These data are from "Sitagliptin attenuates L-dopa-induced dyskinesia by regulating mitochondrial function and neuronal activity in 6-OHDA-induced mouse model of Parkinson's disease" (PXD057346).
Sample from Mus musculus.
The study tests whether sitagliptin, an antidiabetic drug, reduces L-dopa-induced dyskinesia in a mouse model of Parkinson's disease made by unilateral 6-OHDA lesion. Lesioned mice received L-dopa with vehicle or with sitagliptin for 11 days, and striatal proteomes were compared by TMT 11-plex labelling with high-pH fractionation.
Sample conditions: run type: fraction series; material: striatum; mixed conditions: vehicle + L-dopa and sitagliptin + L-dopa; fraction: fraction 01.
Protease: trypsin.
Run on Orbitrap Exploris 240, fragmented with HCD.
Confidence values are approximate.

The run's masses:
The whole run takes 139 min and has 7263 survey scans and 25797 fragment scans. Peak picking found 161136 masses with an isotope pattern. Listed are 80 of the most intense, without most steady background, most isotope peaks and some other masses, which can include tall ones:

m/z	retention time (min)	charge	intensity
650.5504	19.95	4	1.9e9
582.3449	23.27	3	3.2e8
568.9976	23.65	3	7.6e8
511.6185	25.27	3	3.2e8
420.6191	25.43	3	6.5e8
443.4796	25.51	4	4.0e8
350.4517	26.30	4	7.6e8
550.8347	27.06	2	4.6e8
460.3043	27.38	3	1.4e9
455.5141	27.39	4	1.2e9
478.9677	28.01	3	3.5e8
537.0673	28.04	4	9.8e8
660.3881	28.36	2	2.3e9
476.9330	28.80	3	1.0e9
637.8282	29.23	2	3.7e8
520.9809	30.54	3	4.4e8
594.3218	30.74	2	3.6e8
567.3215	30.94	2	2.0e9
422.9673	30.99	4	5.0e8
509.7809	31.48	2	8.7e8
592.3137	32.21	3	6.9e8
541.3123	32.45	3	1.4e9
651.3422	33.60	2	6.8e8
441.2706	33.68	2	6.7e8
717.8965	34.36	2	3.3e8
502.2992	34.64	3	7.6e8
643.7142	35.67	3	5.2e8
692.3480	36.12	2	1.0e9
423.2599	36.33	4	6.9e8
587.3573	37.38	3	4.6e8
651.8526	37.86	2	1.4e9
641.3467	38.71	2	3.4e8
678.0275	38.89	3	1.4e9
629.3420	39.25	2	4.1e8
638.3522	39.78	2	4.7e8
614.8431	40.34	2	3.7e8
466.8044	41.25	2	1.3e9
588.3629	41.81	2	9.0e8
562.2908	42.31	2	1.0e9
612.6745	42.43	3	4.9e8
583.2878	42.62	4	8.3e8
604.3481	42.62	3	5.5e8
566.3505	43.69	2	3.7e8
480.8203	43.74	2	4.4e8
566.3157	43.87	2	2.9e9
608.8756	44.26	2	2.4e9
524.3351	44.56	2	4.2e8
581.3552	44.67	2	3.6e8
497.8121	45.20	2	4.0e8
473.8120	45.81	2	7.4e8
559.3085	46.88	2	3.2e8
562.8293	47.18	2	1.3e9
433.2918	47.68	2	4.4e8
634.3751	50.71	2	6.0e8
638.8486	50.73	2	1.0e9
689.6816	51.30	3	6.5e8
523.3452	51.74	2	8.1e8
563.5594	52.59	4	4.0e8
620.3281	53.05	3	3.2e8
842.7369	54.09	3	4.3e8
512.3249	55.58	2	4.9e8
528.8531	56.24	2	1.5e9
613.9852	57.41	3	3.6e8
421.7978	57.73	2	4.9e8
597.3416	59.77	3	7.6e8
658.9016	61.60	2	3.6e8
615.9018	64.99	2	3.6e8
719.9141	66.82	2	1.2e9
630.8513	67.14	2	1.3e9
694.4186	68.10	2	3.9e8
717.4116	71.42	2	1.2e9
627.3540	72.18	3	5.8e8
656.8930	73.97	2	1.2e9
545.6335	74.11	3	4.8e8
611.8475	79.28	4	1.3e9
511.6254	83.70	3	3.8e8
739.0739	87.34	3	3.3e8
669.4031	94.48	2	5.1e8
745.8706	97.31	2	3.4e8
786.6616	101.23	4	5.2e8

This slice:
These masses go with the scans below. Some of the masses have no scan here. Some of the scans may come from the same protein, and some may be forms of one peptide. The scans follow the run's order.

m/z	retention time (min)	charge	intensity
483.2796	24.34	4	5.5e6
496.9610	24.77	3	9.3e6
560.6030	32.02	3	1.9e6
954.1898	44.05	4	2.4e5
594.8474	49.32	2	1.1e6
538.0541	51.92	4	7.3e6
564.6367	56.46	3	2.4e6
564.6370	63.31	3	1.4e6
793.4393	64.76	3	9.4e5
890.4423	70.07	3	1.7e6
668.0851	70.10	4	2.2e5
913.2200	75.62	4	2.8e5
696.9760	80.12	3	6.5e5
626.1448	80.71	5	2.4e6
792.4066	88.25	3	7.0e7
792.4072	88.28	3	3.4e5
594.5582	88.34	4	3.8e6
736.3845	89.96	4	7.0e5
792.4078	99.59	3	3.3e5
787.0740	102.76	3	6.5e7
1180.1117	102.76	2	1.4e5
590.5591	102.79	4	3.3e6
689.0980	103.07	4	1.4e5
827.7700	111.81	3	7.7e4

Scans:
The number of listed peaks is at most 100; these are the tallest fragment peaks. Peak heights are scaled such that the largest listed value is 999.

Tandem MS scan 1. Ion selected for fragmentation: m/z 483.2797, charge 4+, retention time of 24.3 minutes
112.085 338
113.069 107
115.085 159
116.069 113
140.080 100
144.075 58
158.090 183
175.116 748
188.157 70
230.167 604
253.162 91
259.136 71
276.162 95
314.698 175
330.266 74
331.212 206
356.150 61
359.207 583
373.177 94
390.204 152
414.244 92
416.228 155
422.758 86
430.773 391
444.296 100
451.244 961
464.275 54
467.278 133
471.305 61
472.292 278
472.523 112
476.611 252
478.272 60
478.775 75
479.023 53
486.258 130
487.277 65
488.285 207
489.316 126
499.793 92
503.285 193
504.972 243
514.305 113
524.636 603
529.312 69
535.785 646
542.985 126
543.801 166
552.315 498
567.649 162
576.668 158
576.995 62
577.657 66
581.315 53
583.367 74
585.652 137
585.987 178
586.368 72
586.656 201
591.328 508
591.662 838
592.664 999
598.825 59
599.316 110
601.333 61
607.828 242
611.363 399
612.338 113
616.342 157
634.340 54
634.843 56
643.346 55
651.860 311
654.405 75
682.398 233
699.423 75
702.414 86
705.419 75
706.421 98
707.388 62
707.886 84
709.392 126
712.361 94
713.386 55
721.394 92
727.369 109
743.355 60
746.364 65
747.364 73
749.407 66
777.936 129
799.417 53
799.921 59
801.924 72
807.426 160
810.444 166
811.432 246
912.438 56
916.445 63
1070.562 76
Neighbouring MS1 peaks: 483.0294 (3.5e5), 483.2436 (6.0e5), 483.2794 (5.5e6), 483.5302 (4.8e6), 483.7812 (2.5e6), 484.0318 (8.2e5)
Explained peaks:
* 175.116 = y1
* 276.162 = y2
* 390.204 = y3
* 503.285 = y4
* 430.773 = y5++
* 488.285 = y6++
* 552.315 = y7++
* 616.342 = y8++
* 651.860 = y9++
* 524.636 = y11+++
* 359.207 = b1
* 472.292 = b2
* 314.698 = b3++
* 699.423 = b4
* 414.244 = b5++
* 478.272 = b6++
* 1070.562 = b7
* 535.785 = b7++
* 476.611 = b8+++
* 514.305 = b9+++
* 158.090 = y1-NH3
* 259.136 = y2-NH3
* 373.177 = y3-NH3
* 486.258 = y4-NH3
* 543.801 = y7-NH3++
* 607.828 = y8-NH3++
* 643.346 = y9-NH3++
* 721.394 = y10-NH3++
* 777.936 = y11-NH3++
* 611.363 = b3-NH3
* 682.398 = b4-NH3
* 331.212 = a1
* 444.296 = a2
* 478.775 = prec-H2O++++
* 479.023 = prec-NH3++++
* 586.368 = int DK(+229.16)L
* 112.085 = imm R-NH3
* 230.167 = whole tag
Suggested sequence: (+229.16)-EIRAQQDK(+229.16)LNTR (confident, 99%)

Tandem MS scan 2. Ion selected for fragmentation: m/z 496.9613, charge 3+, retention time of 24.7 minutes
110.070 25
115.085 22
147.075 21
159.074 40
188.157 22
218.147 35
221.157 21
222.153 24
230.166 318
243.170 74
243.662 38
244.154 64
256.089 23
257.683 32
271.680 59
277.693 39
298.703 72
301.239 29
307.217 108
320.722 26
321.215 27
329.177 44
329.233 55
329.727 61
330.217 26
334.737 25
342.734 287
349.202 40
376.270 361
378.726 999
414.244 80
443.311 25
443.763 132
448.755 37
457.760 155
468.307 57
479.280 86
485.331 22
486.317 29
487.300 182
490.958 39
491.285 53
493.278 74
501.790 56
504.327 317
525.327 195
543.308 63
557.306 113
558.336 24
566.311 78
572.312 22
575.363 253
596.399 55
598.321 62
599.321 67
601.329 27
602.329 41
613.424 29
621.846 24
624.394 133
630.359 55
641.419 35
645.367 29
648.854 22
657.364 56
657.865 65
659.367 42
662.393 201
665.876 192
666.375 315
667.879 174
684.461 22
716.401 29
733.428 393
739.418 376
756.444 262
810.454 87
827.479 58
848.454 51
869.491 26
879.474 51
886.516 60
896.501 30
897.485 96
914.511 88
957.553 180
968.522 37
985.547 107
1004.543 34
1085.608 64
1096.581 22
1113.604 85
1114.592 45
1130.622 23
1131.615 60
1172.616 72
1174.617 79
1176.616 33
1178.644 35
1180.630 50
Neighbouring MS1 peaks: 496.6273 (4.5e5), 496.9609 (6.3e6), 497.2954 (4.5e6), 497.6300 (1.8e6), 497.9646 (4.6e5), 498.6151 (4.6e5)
Explained peaks:
* 376.270 = y1
* 504.327 = y2
* 575.363 = y3
* 662.393 = y4
* 733.428 = y5
* 848.454 = y6
* 1004.543 = y8
* 329.233 = b1
* 485.331 = b2
* 243.170 = b2++
* 271.680 = b3++
* 641.419 = b4
* 321.215 = b4++
* 756.444 = b5
* 378.726 = b5++
* 827.479 = b6
* 414.244 = b6++
* 914.511 = b7
* 457.760 = b7++
* 985.547 = b8
* 493.278 = b8++
* 1113.604 = b9
* 557.306 = b9++
* 486.317 = y2-H2O
* 487.300 = y2-NH3
* 244.154 = y2-NH3++
* 558.336 = y3-NH3
* 645.367 = y4-NH3
* 716.401 = y5-NH3
* 572.312 = y9-NH3++
* 468.307 = b2-NH3
* 525.327 = b3-NH3
* 624.394 = b4-NH3
* 739.418 = b5-NH3
* 810.454 = b6-NH3
* 896.501 = b7-H2O
* 897.485 = b7-NH3
* 448.755 = b7-H2O++
* 968.522 = b8-NH3
* 1096.581 = b9-NH3
* 301.239 = a1
* 613.424 = a4
* 886.516 = a7
* 957.553 = a8
* 1085.608 = a9
* 490.958 = prec-H2O+++
* 491.285 = prec-NH3+++
* 159.074 = int AS
* 230.166 = whole tag
Suggested sequence: (+229.16)-VRGVN(+0.98)ASAQK(+229.16) (confident, 99%)

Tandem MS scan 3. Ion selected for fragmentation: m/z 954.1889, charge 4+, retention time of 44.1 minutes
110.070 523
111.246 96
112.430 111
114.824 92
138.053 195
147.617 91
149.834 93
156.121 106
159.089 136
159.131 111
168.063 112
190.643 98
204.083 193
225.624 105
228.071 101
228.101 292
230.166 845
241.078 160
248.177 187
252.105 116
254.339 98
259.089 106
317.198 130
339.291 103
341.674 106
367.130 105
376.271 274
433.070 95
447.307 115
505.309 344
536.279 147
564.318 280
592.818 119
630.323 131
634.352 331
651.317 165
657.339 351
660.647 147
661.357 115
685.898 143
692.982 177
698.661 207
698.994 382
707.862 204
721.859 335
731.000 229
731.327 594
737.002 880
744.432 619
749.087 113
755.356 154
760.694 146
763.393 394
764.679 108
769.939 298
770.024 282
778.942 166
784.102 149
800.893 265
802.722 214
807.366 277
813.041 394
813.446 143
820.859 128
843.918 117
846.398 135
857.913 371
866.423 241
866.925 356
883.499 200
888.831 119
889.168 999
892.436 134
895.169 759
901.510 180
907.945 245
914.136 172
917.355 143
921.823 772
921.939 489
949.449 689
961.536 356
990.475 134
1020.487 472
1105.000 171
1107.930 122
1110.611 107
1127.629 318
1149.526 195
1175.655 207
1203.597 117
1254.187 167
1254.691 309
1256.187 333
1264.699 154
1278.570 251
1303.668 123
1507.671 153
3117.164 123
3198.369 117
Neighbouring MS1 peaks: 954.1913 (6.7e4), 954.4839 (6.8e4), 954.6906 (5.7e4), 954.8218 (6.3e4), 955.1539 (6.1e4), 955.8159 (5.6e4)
Explained peaks:
* 376.271 = y1
* 505.309 = y2
* 634.352 = y3
* 763.393 = y4
* 892.436 = y5
* 949.449 = y6
* 1020.487 = y7
* 1149.526 = y8
* 1278.570 = y9
* 536.279 = b7++
* 592.818 = b8++
* 657.339 = b9++
* 721.859 = b10++
* 800.893 = b12++
* 857.913 = b13++
* 921.939 = b14++
* 990.475 = b15++
* 660.647 = b15+++
* 698.661 = b16+++
* 1105.000 = b17++
* 737.002 = b17+++
* 770.024 = b18+++
* 813.041 = b19+++
* 367.130 = int HND
* 110.070 = imm H
* 230.166 = whole tag
* 698.994 = b16+++ M+1
Suggested sequence: (+229.16)-VAQREEELEETGNQHNDVEVEEAGEEEEK(+229.16) (confident, 99%)

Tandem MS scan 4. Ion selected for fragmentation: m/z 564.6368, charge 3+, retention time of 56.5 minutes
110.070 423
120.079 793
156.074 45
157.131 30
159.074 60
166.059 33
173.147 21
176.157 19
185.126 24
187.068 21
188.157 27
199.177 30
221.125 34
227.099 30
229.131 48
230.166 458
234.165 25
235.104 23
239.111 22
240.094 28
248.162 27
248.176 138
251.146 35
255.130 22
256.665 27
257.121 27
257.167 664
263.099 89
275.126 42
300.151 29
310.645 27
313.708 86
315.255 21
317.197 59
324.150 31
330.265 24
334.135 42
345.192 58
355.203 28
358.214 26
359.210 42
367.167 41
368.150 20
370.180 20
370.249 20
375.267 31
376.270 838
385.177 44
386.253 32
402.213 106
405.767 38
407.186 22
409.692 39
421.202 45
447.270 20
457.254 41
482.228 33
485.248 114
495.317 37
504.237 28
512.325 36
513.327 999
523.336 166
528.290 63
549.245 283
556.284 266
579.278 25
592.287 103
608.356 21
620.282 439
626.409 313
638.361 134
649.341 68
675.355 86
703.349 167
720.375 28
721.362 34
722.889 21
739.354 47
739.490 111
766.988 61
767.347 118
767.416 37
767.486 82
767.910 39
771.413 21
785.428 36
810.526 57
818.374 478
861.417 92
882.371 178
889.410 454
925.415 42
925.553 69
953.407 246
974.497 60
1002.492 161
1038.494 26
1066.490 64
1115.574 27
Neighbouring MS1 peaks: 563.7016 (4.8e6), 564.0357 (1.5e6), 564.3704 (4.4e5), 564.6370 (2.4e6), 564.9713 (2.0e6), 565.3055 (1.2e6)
Explained peaks:
* 376.270 = y1
* 513.327 = y2
* 257.167 = y2++
* 626.409 = y3
* 313.708 = y3++
* 739.490 = y4
* 370.249 = y4++
* 810.526 = y5
* 405.767 = y5++
* 925.553 = y6
* 345.192 = b1
* 402.213 = b2
* 549.245 = b3
* 620.282 = b4
* 767.347 = b5
* 882.371 = b6
* 953.407 = b7
* 1066.490 = b8
* 495.317 = y2-H2O
* 485.248 = b3-CH4SO
* 556.284 = b4-CH4SO
* 703.349 = b5-CH4SO
* 818.374 = b6-CH4SO
* 889.410 = b7-CH4SO
* 1002.492 = b8-CH4SO
* 1115.574 = b9-CH4SO
* 317.197 = a1
* 592.287 = a4
* 739.354 = a5
* 925.415 = a7
* 1038.494 = a8
* 157.131 = int AL-CO
* 159.074 = int N(+0.98)A-CO
* 185.126 = int AL
* 187.068 = int N(+0.98)A
* 235.104 = int FN(+0.98)-CO
* 251.146 = int IH
* 263.099 = int FN(+0.98)
* 300.151 = int N(+0.98)AL
* 334.135 = int AFN(+0.98)
* 110.070 = imm H
* 120.079 = imm F
* 230.166 = whole tag
Suggested sequence: (+229.16)-DGM(+15.99)AFN(+0.98)ALIHK(+229.16) (confident, 99%)

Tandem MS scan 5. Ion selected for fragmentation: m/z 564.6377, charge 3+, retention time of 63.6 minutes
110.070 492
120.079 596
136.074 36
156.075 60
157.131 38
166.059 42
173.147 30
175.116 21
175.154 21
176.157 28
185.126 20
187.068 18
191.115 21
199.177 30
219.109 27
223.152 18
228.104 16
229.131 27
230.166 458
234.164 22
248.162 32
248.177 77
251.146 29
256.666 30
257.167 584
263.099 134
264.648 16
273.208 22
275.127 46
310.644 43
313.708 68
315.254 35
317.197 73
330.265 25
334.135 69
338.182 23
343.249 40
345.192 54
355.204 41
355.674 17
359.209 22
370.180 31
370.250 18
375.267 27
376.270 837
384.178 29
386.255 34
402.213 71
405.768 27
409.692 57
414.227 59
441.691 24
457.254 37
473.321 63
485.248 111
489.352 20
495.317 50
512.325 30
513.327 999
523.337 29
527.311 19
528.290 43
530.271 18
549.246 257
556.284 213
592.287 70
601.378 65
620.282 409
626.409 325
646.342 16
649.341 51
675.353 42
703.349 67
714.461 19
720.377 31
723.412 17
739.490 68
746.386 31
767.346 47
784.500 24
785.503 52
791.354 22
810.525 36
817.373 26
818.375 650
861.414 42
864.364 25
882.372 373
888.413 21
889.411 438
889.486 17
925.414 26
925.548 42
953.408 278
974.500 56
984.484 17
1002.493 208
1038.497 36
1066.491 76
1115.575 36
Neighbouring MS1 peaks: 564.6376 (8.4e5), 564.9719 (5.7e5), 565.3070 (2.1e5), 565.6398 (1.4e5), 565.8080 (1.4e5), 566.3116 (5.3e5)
The same precursor as scan 4, but 7 min later. Shared peaks include that scan's y2++, y3, y3++, y4, y4++, y5, y5++ and y6.
Explained peaks:
* 376.270 = y1
* 513.327 = y2
* 257.167 = y2++
* 626.409 = y3
* 313.708 = y3++
* 739.490 = y4
* 370.250 = y4++
* 810.525 = y5
* 405.768 = y5++
* 925.548 = y6
* 345.192 = b1
* 402.213 = b2
* 549.246 = b3
* 620.282 = b4
* 767.346 = b5
* 882.372 = b6
* 953.408 = b7
* 1066.491 = b8
* 495.317 = y2-H2O
* 485.248 = b3-CH4SO
* 556.284 = b4-CH4SO
* 703.349 = b5-CH4SO
* 818.375 = b6-CH4SO
* 864.364 = b6-H2O
* 889.411 = b7-CH4SO
* 1002.493 = b8-CH4SO
* 1115.575 = b9-CH4SO
* 317.197 = a1
* 592.287 = a4
* 925.414 = a7
* 1038.497 = a8
* 157.131 = int AL-CO
* 185.126 = int AL
* 187.068 = int N(+0.98)A
* 191.115 = int AF-CO
* 219.109 = int AF
* 223.152 = int IH-CO
* 251.146 = int IH
* 263.099 = int FN(+0.98)
* 334.135 = int AFN(+0.98)
* 110.070 = imm H
* 120.079 = imm F
* 230.166 = whole tag
Suggested sequence: (+229.16)-DGM(+15.99)AFN(+0.98)ALIHK(+229.16) (confident, 99%)

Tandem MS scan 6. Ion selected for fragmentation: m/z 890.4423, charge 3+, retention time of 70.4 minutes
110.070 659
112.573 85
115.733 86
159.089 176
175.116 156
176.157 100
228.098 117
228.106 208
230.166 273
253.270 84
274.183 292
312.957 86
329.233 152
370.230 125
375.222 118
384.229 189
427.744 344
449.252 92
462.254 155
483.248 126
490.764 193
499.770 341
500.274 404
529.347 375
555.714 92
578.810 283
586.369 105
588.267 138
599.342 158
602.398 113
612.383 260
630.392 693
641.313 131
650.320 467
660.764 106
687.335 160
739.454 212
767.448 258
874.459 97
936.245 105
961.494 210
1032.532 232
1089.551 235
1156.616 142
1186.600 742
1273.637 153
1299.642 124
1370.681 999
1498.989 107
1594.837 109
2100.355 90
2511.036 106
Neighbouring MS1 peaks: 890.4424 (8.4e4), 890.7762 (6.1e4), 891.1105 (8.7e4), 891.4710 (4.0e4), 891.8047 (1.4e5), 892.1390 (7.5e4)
Explained peaks:
* 175.116 = y1
* 274.183 = y2
* 500.274 = y4
* 599.342 = y5
* 874.459 = y7
* 961.494 = y8
* 1032.532 = y9
* 1089.551 = y10
* 1186.600 = y11
* 1273.637 = y12
* 1370.681 = y13
* 329.233 = b1
* 529.347 = b3
* 630.392 = b4
* 767.448 = b5
* 384.229 = b5++
* 427.744 = b6++
* 499.770 = b8++
* 1299.642 = b10
* 650.320 = b10++
* 483.248 = y4-NH3
* 612.383 = b4-H2O
* 375.222 = b5-H2O++
* 462.254 = b7-H2O++
* 490.764 = b8-H2O++
* 641.313 = b10-H2O++
* 602.398 = a4
* 739.454 = a5
* 588.267 = int PGASFQ
* 110.070 = imm H
* 159.089 = imm W
* 230.166 = whole tag
Suggested sequence: (+229.16)-VVTTHSSGWDPSPGASFQVPEVR (confident, 99%)

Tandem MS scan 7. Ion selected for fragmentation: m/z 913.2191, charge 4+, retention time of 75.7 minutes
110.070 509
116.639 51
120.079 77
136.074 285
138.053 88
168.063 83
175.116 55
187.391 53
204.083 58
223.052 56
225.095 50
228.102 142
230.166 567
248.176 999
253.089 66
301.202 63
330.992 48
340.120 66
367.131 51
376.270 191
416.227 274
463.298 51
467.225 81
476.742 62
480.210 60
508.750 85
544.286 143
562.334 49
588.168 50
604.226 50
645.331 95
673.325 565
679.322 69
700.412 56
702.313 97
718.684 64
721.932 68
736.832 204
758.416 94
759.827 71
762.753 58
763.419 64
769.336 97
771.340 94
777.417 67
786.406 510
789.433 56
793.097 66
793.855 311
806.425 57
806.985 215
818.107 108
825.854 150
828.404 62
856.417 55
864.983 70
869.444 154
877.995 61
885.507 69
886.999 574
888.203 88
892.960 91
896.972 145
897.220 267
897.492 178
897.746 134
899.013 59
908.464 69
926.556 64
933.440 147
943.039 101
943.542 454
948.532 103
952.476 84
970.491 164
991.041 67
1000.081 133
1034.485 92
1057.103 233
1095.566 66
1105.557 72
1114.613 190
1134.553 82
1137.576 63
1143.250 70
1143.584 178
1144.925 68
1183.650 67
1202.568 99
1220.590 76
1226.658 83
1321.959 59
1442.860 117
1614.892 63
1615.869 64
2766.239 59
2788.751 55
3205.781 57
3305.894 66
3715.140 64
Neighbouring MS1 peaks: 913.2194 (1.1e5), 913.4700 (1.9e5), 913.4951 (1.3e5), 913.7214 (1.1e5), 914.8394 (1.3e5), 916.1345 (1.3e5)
Explained peaks: none
Suggested sequence: no reliable match

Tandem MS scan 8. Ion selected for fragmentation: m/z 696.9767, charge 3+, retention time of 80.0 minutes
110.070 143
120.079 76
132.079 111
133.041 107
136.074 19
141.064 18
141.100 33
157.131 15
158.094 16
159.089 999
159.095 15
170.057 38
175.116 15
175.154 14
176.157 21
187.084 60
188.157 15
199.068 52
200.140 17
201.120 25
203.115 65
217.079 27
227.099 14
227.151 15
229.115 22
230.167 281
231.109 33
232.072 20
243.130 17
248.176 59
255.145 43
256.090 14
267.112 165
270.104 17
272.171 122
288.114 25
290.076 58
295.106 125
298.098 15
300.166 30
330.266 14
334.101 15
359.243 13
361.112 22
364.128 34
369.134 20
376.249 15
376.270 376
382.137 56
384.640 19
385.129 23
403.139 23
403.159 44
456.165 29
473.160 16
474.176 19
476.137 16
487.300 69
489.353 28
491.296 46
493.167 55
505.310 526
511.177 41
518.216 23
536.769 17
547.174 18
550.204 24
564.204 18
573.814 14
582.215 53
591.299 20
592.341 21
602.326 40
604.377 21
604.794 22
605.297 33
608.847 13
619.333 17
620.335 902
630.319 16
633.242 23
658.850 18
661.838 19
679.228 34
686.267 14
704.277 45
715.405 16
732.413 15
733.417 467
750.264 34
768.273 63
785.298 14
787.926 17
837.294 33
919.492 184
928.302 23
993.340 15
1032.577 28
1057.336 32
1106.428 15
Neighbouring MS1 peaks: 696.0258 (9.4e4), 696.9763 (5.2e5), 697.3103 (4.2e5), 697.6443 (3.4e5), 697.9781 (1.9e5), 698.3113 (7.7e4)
Explained peaks:
* 376.270 = y1
* 505.310 = y2
* 620.335 = y3
* 733.417 = y4
* 919.492 = y5
* 1032.577 = y6
* 295.106 = b2
* 382.137 = b3
* 511.177 = b4
* 582.215 = b5
* 768.273 = b7
* 928.302 = b8
* 1057.336 = b9
* 359.243 = y1-NH3
* 487.300 = y2-H2O
* 602.326 = y3-H2O
* 715.405 = y4-H2O
* 231.109 = b2-CH4SO
* 364.128 = b3-H2O
* 493.167 = b4-H2O
* 518.216 = b5-CH4SO
* 564.204 = b5-H2O
* 633.242 = b6-CH4SO
* 679.228 = b6-H2O
* 704.277 = b7-CH4SO
* 750.264 = b7-H2O
* 993.340 = b9-CH4SO
* 1106.428 = b10-CH4SO
* 267.112 = a2
* 199.068 = int SE-H2O
* 201.120 = int ID-CO
* 217.079 = int SE
* 229.115 = int ID
* 232.072 = int AC(+57.02)
* 243.130 = int EL
* 270.104 = int SEA-H2O
* 272.171 = int LW-CO
* 288.114 = int SEA
* 290.076 = int C(+57.02)E
* 300.166 = int LW
* 361.112 = int AC(+57.02)E
* 403.139 = int SEAD
* 403.159 = int C(+57.02)EL
* 476.137 = int DAC(+57.02)E
* 120.079 = imm F
* 133.041 = imm C(cam)
* 159.089 = imm W
* 230.167 = whole tag
Suggested sequence: M(+15.99)FSEADAC(+57.02)ELWIDEK(+229.16) (confident, 99%)

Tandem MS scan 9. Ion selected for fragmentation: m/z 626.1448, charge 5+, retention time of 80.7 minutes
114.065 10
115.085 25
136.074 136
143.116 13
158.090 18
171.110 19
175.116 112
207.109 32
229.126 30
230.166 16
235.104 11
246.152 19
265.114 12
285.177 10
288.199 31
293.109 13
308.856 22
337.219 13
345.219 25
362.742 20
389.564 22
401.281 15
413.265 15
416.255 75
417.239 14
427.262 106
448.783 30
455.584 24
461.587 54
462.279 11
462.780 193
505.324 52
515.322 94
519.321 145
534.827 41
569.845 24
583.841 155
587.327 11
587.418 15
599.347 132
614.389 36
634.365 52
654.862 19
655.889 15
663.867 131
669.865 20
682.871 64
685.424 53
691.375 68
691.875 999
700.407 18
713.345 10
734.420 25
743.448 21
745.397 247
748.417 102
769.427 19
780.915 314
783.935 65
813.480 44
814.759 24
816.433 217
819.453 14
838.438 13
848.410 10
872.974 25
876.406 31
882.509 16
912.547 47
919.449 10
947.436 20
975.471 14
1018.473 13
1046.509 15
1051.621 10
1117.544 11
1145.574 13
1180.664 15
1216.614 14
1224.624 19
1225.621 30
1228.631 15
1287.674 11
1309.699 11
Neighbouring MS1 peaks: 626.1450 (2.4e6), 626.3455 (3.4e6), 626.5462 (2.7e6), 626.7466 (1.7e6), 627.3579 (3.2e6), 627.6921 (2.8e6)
Explained peaks:
* 175.116 = y1
* 246.152 = y2
* 345.219 = y3
* 416.255 = y4
* 515.322 = y5
* 614.389 = y6
* 685.424 = y7
* 813.480 = y8
* 912.547 = y9
* 534.827 = y10++
* 599.347 = y11++
* 663.867 = y12++
* 745.397 = y13++
* 780.915 = y14++
* 816.433 = y15++
* 872.974 = y16++
* 587.418 = b1
* 362.742 = b2++
* 427.262 = b3++
* 285.177 = b3+++
* 462.780 = b4++
* 308.856 = b4+++
* 519.321 = b5++
* 583.841 = b6++
* 389.564 = b6+++
* 634.365 = b7++
* 691.875 = b8++
* 461.587 = b8+++
* 748.417 = b9++
* 783.935 = b10++
* 819.453 = b11++
* 814.759 = b17+++
* 838.438 = b18+++
* 158.090 = y1-NH3
* 229.126 = y2-NH3
* 1051.621 = y10-NH3
* 1180.664 = y11-NH3
* 1309.699 = y12-NH3
* 654.862 = y12-H2O++
* 682.871 = b8-H2O++
* 143.116 = int AV-CO
* 171.110 = int AV
* 207.109 = int AY-CO
* 235.104 = int AY
* 265.114 = int YE-CO
* 293.109 = int YE
* 136.074 = imm Y
* 230.166 = whole tag
Suggested sequence: (+229.16)-K(+229.16)HEAIETDIAAYEERVQAVVAVAR (confident, 99%)

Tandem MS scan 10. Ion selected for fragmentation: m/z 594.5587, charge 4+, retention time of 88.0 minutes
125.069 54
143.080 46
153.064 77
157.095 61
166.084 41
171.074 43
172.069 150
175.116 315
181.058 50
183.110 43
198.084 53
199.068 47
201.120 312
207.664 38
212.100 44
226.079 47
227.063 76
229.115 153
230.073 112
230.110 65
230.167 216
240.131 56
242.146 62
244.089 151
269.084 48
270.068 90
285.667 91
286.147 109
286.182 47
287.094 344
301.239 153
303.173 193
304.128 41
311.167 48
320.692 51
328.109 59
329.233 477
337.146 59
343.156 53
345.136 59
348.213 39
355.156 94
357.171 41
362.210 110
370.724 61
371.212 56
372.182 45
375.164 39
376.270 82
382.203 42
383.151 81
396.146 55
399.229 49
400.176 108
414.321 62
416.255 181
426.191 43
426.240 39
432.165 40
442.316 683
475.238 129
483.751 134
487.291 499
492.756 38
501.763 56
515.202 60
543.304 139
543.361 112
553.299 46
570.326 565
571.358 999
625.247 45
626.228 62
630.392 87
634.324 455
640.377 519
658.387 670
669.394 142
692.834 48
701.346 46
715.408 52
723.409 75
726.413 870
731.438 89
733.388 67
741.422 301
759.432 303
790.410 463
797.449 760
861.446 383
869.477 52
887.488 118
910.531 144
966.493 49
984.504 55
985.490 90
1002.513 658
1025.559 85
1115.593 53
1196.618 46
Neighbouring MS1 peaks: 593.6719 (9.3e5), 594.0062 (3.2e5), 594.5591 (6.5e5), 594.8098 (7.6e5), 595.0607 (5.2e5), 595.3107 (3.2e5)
Explained peaks:
* 175.116 = y1
* 303.173 = y2
* 416.255 = y3
* 487.291 = y4
* 634.324 = y5
* 733.388 = y6
* 790.410 = y7
* 861.446 = y8
* 329.233 = b1
* 442.316 = b2
* 571.358 = b3
* 658.387 = b4
* 759.432 = b5
* 887.488 = b6
* 1002.513 = b7
* 1115.593 = b8
* 286.147 = y2-NH3
* 399.229 = y3-NH3
* 570.326 = y5-CH4SO
* 669.394 = y6-CH4SO
* 726.413 = y7-CH4SO
* 797.449 = y8-CH4SO
* 910.531 = y9-CH4SO
* 1025.559 = y10-CH4SO
* 1196.618 = y12-CH4SO
* 640.377 = b4-H2O
* 741.422 = b5-H2O
* 869.477 = b6-H2O
* 984.504 = b7-H2O
* 985.490 = b7-NH3
* 301.239 = a1
* 414.321 = a2
* 543.361 = a3
* 630.392 = a4
* 731.438 = a5
* 157.095 = int GV
* 172.069 = int GN
* 201.120 = int DL-CO
* 212.100 = int TQ-H2O
* 229.115 = int DL
* 230.073 = int ND
* 230.110 = int TQ
* 242.146 = int LQ
* 244.089 = int QD
* 287.094 = int GND
* 304.128 = int GVM(+15.99)
* 343.156 = int NDL
* 345.136 = int TQD
* 357.171 = int QDL
* 375.164 = int AGVM(+15.99)
* 400.176 = int DLGN
* 432.165 = int STQD
* 230.167 = whole tag
Suggested sequence: (+229.16)-VIESTQDLGNDLAGVM(+15.99)ALQR (confident, 99%)

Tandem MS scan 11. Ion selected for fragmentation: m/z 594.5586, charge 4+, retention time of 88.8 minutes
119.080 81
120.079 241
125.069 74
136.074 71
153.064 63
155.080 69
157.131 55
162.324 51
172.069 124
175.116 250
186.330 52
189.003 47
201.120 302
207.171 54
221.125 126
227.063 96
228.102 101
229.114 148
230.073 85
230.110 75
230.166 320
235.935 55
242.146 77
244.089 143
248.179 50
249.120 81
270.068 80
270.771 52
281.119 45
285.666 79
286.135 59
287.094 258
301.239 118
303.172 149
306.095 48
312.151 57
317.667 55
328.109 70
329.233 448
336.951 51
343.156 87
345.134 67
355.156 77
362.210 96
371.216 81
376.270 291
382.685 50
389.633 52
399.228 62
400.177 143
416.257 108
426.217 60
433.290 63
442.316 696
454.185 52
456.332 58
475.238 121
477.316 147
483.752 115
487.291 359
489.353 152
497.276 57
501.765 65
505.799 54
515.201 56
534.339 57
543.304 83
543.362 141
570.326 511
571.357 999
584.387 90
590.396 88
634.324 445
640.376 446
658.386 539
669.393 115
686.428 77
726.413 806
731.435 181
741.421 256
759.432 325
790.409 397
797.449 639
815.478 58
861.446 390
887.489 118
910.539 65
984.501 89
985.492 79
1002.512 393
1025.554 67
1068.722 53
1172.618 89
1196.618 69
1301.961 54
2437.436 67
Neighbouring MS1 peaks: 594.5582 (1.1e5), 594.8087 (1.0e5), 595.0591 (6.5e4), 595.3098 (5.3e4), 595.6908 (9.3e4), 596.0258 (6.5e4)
The same precursor as scan 10. Recurring here: scan 10's b7, y1, y2, y3, y4, y5, y7 and y8.
Explained peaks:
* 175.116 = y1
* 303.172 = y2
* 416.257 = y3
* 487.291 = y4
* 634.324 = y5
* 317.667 = y5++
* 790.409 = y7
* 861.446 = y8
* 329.233 = b1
* 442.316 = b2
* 571.357 = b3
* 658.386 = b4
* 759.432 = b5
* 887.489 = b6
* 1002.512 = b7
* 1172.618 = b9
* 399.228 = y3-NH3
* 570.326 = y5-CH4SO
* 285.666 = y5-CH4SO++
* 669.393 = y6-CH4SO
* 726.413 = y7-CH4SO
* 797.449 = y8-CH4SO
* 1025.554 = y10-CH4SO
* 1196.618 = y12-CH4SO
* 640.376 = b4-H2O
* 741.421 = b5-H2O
* 984.501 = b7-H2O
* 985.492 = b7-NH3
* 301.239 = a1
* 543.362 = a3
* 731.435 = a5
* 172.069 = int GN
* 201.120 = int DL-CO
* 229.114 = int DL
* 230.073 = int ND
* 230.110 = int TQ
* 242.146 = int LQ
* 244.089 = int QD
* 286.135 = int DLG
* 287.094 = int GND
* 343.156 = int NDL
* 345.134 = int TQD
* 400.177 = int DLGN
* 230.166 = whole tag
Suggested sequence: (+229.16)-VIESTQDLGNDLAGVM(+15.99)ALQR (confident, 99%)

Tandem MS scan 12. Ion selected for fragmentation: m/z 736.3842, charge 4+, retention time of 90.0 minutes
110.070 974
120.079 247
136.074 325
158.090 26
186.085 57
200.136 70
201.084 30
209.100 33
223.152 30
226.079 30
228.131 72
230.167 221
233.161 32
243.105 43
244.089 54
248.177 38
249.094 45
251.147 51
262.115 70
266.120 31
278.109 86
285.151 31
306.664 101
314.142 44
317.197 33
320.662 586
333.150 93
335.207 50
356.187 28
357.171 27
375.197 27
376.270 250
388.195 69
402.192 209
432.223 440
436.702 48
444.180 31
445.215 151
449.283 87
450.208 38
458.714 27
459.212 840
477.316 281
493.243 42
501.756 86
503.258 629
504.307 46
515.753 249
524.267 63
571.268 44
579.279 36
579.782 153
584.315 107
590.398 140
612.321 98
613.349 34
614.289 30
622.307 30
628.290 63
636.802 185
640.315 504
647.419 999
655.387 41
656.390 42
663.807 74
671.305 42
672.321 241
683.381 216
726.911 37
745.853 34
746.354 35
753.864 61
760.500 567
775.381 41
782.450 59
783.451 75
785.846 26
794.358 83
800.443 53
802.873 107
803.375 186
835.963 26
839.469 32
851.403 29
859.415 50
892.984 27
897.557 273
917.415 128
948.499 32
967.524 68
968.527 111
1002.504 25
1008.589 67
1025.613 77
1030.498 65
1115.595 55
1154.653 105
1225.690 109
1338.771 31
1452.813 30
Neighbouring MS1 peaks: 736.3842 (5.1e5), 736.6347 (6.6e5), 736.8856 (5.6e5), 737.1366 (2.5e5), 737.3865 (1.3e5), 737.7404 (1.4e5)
Explained peaks:
* 376.270 = y1
* 477.316 = y2
* 590.398 = y3
* 647.419 = y4
* 760.500 = y5
* 897.557 = y6
* 449.283 = y6++
* 1025.613 = y7
* 1154.653 = y8
* 1225.690 = y9
* 613.349 = y9++
* 1338.771 = y10
* 1452.813 = y11
* 726.911 = y11++
* 800.443 = y12++
* 835.963 = y13++
* 892.984 = y14++
* 317.197 = b1
* 432.223 = b2
* 503.258 = b3
* 640.315 = b4
* 320.662 = b4++
* 803.375 = b5
* 402.192 = b5++
* 917.415 = b6
* 459.212 = b6++
* 1030.498 = b7
* 515.753 = b7++
* 579.782 = b8++
* 636.802 = b9++
* 672.321 = b10++
* 745.853 = b11++
* 802.873 = b12++
* 859.415 = b13++
* 1008.589 = y7-NH3
* 504.307 = y7-H2O++
* 948.499 = y15-NH3++
* 622.307 = b4-H2O
* 450.208 = b6-H2O++
* 571.268 = b8-NH3++
* 628.290 = b9-NH3++
* 663.807 = b10-NH3++
* 794.358 = b12-NH3++
* 612.321 = a4
* 775.381 = a5
* 1002.504 = a7
* 158.090 = int NA-CO
* 186.085 = int NA
* 200.136 = int NL-CO
* 201.084 = int AE
* 209.100 = int AH
* 223.152 = int HL-CO
* 228.131 = int NL
* 243.105 = int QN
* 251.147 = int HL
* 262.115 = int FN
* 266.120 = int QH
* 278.109 = int YN
* 314.142 = int QNA
* 333.150 = int NAF
* 356.187 = int NLQ
* 375.197 = int FNL
* 110.070 = imm H
* 120.079 = imm F
* 136.074 = imm Y
* 230.167 = whole tag
* 746.354 = b11++ M+1
Suggested sequence: (+229.16)-SN(+0.98)AHYNLQNAFNLAEQHLGLTK(+229.16) (confident, 99%)

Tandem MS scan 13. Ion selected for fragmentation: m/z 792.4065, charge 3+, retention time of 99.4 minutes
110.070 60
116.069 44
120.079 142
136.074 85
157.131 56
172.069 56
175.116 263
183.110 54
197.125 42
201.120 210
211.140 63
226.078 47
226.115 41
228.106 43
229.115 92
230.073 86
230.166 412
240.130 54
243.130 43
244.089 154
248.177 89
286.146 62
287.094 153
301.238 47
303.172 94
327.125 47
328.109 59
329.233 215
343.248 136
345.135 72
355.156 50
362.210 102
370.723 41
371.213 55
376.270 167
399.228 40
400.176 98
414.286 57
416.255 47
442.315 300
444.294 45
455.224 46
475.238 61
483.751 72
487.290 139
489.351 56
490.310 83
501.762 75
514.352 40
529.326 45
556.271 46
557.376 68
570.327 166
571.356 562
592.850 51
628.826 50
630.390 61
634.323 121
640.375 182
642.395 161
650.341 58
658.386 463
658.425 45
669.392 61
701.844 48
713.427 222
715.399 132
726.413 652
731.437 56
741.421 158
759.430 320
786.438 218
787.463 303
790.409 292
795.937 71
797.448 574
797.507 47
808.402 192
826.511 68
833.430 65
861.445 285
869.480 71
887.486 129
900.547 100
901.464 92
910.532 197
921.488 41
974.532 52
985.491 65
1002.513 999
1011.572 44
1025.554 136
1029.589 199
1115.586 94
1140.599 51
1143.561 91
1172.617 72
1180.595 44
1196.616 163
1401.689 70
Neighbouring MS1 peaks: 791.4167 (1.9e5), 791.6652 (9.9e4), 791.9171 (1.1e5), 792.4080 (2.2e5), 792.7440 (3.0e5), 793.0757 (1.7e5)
Same neutral mass as scan 11, at another charge, but 11 min later. Shared peaks include scan 11's b9, y1, y2, y3, y4, y5, y7 and y8.
Explained peaks:
* 175.116 = y1
* 303.172 = y2
* 416.255 = y3
* 487.290 = y4
* 634.323 = y5
* 790.409 = y7
* 861.445 = y8
* 974.532 = y9
* 329.233 = b1
* 442.315 = b2
* 571.356 = b3
* 658.386 = b4
* 759.430 = b5
* 887.486 = b6
* 1002.513 = b7
* 1115.586 = b8
* 1172.617 = b9
* 1401.689 = b11
* 286.146 = y2-NH3
* 399.228 = y3-NH3
* 570.327 = y5-CH4SO
* 669.392 = y6-CH4SO
* 726.413 = y7-CH4SO
* 797.448 = y8-CH4SO
* 910.532 = y9-CH4SO
* 1025.554 = y10-CH4SO
* 1196.616 = y12-CH4SO
* 640.375 = b4-H2O
* 741.421 = b5-H2O
* 869.480 = b6-H2O
* 985.491 = b7-NH3
* 301.238 = a1
* 630.390 = a4
* 731.437 = a5
* 287.094 = int GND
* 327.125 = int TQD-H2O
* 345.135 = int TQD
* 400.176 = int DLGN
* 230.166 = whole tag
Suggested sequence: (+229.16)-VIESTQDLGNDLAGVM(+15.99)ALQR (confident, 99%)

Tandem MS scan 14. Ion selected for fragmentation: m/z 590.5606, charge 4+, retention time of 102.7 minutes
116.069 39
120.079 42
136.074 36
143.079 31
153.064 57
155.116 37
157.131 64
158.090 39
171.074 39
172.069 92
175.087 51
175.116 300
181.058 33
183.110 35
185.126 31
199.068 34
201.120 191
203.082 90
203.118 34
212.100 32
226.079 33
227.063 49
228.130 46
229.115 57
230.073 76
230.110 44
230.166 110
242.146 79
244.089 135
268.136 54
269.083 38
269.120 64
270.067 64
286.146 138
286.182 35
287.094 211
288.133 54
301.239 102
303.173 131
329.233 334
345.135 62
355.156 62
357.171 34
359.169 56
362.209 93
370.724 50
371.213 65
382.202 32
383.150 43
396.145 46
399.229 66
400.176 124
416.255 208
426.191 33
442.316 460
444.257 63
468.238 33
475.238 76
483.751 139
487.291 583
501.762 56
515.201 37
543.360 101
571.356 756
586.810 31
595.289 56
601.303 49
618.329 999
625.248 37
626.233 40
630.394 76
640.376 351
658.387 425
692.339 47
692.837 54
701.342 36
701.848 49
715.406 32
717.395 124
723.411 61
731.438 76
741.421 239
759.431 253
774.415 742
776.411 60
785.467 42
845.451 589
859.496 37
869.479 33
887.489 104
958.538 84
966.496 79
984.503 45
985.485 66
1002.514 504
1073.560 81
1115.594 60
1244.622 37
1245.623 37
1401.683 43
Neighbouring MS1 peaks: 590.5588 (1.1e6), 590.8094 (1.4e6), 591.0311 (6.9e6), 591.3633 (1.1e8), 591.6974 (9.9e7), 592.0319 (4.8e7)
Against scan 13, the neutral mass is about 15.98 Da lighter. Recurring here: scan 13's b6, b7, b8, b11, y1, y2, y3 and y4. Shifted by that mass: scan 13's y5 to 618.329, y7 to 774.415, y8 to 845.451, y9 to 958.538.
Explained peaks:
* 175.116 = y1
* 303.173 = y2
* 416.255 = y3
* 487.291 = y4
* 618.329 = y5
* 717.395 = y6
* 774.415 = y7
* 845.451 = y8
* 958.538 = y9
* 1073.560 = y10
* 1244.622 = y12
* 329.233 = b1
* 442.316 = b2
* 571.356 = b3
* 658.387 = b4
* 759.431 = b5
* 887.489 = b6
* 1002.514 = b7
* 1115.594 = b8
* 1401.683 = b11
* 158.090 = y1-NH3
* 286.146 = y2-NH3
* 399.229 = y3-NH3
* 601.303 = y5-NH3
* 640.376 = b4-H2O
* 741.421 = b5-H2O
* 869.479 = b6-H2O
* 984.503 = b7-H2O
* 985.485 = b7-NH3
* 301.239 = a1
* 543.360 = a3
* 630.394 = a4
* 731.438 = a5
* 859.496 = a6
* 157.131 = int LA-CO
* 172.069 = int GN
* 175.087 = int MA-CO
* 185.126 = int LA
* 201.120 = int DL-CO
* 203.082 = int MA
* 212.100 = int TQ-H2O
* 228.130 = int AGV
* 229.115 = int DL
* 230.073 = int ND
* 230.110 = int TQ
* 242.146 = int LQ
* 244.089 = int QD
* 287.094 = int GND
* 288.133 = int GVM
* 345.135 = int TQD
* 357.171 = int QDL
* 359.169 = int AGVM
* 400.176 = int DLGN
* 230.166 = whole tag
* 1245.623 = y12 M+1
Suggested sequence: (+229.16)-VIESTQDLGNDLAGVMALQR (confident, 99%)

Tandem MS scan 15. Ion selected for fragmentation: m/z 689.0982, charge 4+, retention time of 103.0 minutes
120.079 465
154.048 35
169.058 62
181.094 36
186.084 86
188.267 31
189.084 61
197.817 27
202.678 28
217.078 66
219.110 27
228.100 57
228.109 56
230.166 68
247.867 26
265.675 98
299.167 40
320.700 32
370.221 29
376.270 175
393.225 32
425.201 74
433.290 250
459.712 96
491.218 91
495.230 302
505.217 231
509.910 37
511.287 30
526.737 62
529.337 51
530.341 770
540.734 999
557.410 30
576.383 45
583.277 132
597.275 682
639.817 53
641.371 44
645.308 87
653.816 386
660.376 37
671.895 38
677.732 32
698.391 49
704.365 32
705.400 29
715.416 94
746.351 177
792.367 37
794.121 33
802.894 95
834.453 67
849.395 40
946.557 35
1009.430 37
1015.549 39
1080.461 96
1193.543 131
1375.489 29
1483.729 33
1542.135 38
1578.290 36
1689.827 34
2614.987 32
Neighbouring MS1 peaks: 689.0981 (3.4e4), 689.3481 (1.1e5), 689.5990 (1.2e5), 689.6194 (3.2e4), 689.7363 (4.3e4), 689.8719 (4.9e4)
Explained peaks:
* 376.270 = y1
* 433.290 = y2
* 530.341 = y3
* 265.675 = y3++
* 715.416 = y5
* 393.225 = b1
* 645.308 = b3
* 849.395 = b5
* 425.201 = b5++
* 1009.430 = b6
* 505.217 = b6++
* 1080.461 = b7
* 540.734 = b7++
* 1193.543 = b8
* 597.275 = b8++
* 653.816 = b9++
* 746.351 = b11++
* 802.894 = b12++
* 641.371 = y4-NH3
* 698.391 = y5-NH3
* 186.084 = int AN
* 189.084 = int SE-CO
* 217.078 = int SE
* 219.110 = int FA
* 299.167 = int LAN
* 120.079 = imm F
* 230.166 = whole tag
Suggested sequence: (+229.16)-YHDFGC(+57.02)ALLANLFASEGQPGK(+229.16) (confident, 99%)

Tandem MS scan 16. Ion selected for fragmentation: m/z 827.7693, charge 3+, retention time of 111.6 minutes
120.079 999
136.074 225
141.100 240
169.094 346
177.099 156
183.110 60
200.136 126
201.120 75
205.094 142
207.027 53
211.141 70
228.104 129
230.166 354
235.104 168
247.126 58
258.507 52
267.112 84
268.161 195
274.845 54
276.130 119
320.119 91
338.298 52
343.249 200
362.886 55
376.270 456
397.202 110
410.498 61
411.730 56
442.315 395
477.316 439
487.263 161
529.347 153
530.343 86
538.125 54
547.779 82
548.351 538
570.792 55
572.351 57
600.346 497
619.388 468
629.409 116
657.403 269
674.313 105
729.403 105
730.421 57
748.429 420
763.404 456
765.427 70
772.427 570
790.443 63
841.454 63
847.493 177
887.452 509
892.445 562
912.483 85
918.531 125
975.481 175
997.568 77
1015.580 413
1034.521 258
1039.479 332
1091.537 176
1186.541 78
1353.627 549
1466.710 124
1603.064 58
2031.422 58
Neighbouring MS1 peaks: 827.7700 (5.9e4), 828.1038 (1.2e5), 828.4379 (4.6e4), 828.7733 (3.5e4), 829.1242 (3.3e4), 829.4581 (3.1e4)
Explained peaks:
* 376.270 = y1
* 477.316 = y2
* 548.351 = y3
* 619.388 = y4
* 748.429 = y5
* 847.493 = y6
* 918.531 = y7
* 1015.580 = y8
* 343.249 = b1
* 442.315 = b2
* 529.347 = b3
* 657.403 = b4
* 772.427 = b5
* 887.452 = b6
* 1034.521 = b7
* 1091.537 = b8
* 1353.627 = b10
* 1466.710 = b11
* 530.343 = y3-H2O
* 730.421 = y5-H2O
* 997.568 = y8-H2O
* 629.409 = a4
* 141.100 = int PA-CO
* 169.094 = int PA
* 177.099 = int FG-CO
* 205.094 = int FG
* 211.141 = int LP
* 268.161 = int PAV
* 320.119 = int N(+0.98)FG
* 397.202 = int DLPA
* 120.079 = imm F
* 230.166 = whole tag
Suggested sequence: (+229.16)-LVSQDN(+0.98)FGFDLPAVEAATK(+229.16) (confident, 99%)

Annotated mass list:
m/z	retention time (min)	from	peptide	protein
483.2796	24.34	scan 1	(+229.16)-EIRAQQDK(+229.16)LNTR	Sptbn1
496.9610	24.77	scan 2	(+229.16)-VRGVN(+0.98)ASAQK(+229.16)	Sptbn1
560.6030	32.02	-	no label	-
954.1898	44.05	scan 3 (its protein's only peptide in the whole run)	(+229.16)-VAQREEELEETGNQHNDVEVEEAGEEEEK(+229.16)	Pnn (rests on one peptide)
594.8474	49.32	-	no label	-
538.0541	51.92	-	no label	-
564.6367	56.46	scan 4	(+229.16)-DGM(+15.99)AFN(+0.98)ALIHK(+229.16)	Sptbn1
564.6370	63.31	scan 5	(+229.16)-DGM(+15.99)AFN(+0.98)ALIHK(+229.16)	Sptbn1
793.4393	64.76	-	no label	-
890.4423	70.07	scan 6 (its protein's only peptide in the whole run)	(+229.16)-VVTTHSSGWDPSPGASFQVPEVR	Map6d1 (rests on one peptide)
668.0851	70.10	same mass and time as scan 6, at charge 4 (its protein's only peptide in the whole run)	(+229.16)-VVTTHSSGWDPSPGASFQVPEVR	Map6d1 (rests on one peptide)
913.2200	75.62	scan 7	no label	-
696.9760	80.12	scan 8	M(+15.99)FSEADAC(+57.02)ELWIDEK(+229.16)	Sptbn1
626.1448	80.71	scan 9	(+229.16)-K(+229.16)HEAIETDIAAYEERVQAVVAVAR	Sptbn1
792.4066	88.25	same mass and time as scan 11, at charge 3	(+229.16)-VIESTQDLGNDLAGVM(+15.99)ALQR	Sptbn1
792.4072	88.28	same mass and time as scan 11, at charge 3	(+229.16)-VIESTQDLGNDLAGVM(+15.99)ALQR	Sptbn1
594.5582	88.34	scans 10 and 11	(+229.16)-VIESTQDLGNDLAGVM(+15.99)ALQR	Sptbn1
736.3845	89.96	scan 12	(+229.16)-SN(+0.98)AHYNLQNAFNLAEQHLGLTK(+229.16)	Sptbn1
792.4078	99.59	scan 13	(+229.16)-VIESTQDLGNDLAGVM(+15.99)ALQR	Sptbn1
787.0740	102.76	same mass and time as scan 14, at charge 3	(+229.16)-VIESTQDLGNDLAGVMALQR	Sptbn1
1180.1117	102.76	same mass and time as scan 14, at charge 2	(+229.16)-VIESTQDLGNDLAGVMALQR	Sptbn1
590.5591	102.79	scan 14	(+229.16)-VIESTQDLGNDLAGVMALQR	Sptbn1
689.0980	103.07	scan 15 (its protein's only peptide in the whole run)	(+229.16)-YHDFGC(+57.02)ALLANLFASEGQPGK(+229.16)	Ester hydrolase C11orf54 homolog (Q91V76) (rests on one peptide)
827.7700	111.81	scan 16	(+229.16)-LVSQDN(+0.98)FGFDLPAVEAATK(+229.16)	Sptbn1

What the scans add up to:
- Scans 1, 2, 4, 5, 8, 9, 10, 11, 12, 13, 14 and 16: 8 peptides of Spectrin beta chain, non-erythrocytic 1 (Sptbn1, Q62261). These scans cover residues 204-214, 228-249, 444-486, 584-593, 854-868, 925-936 and 977-996 of its 2363 residues.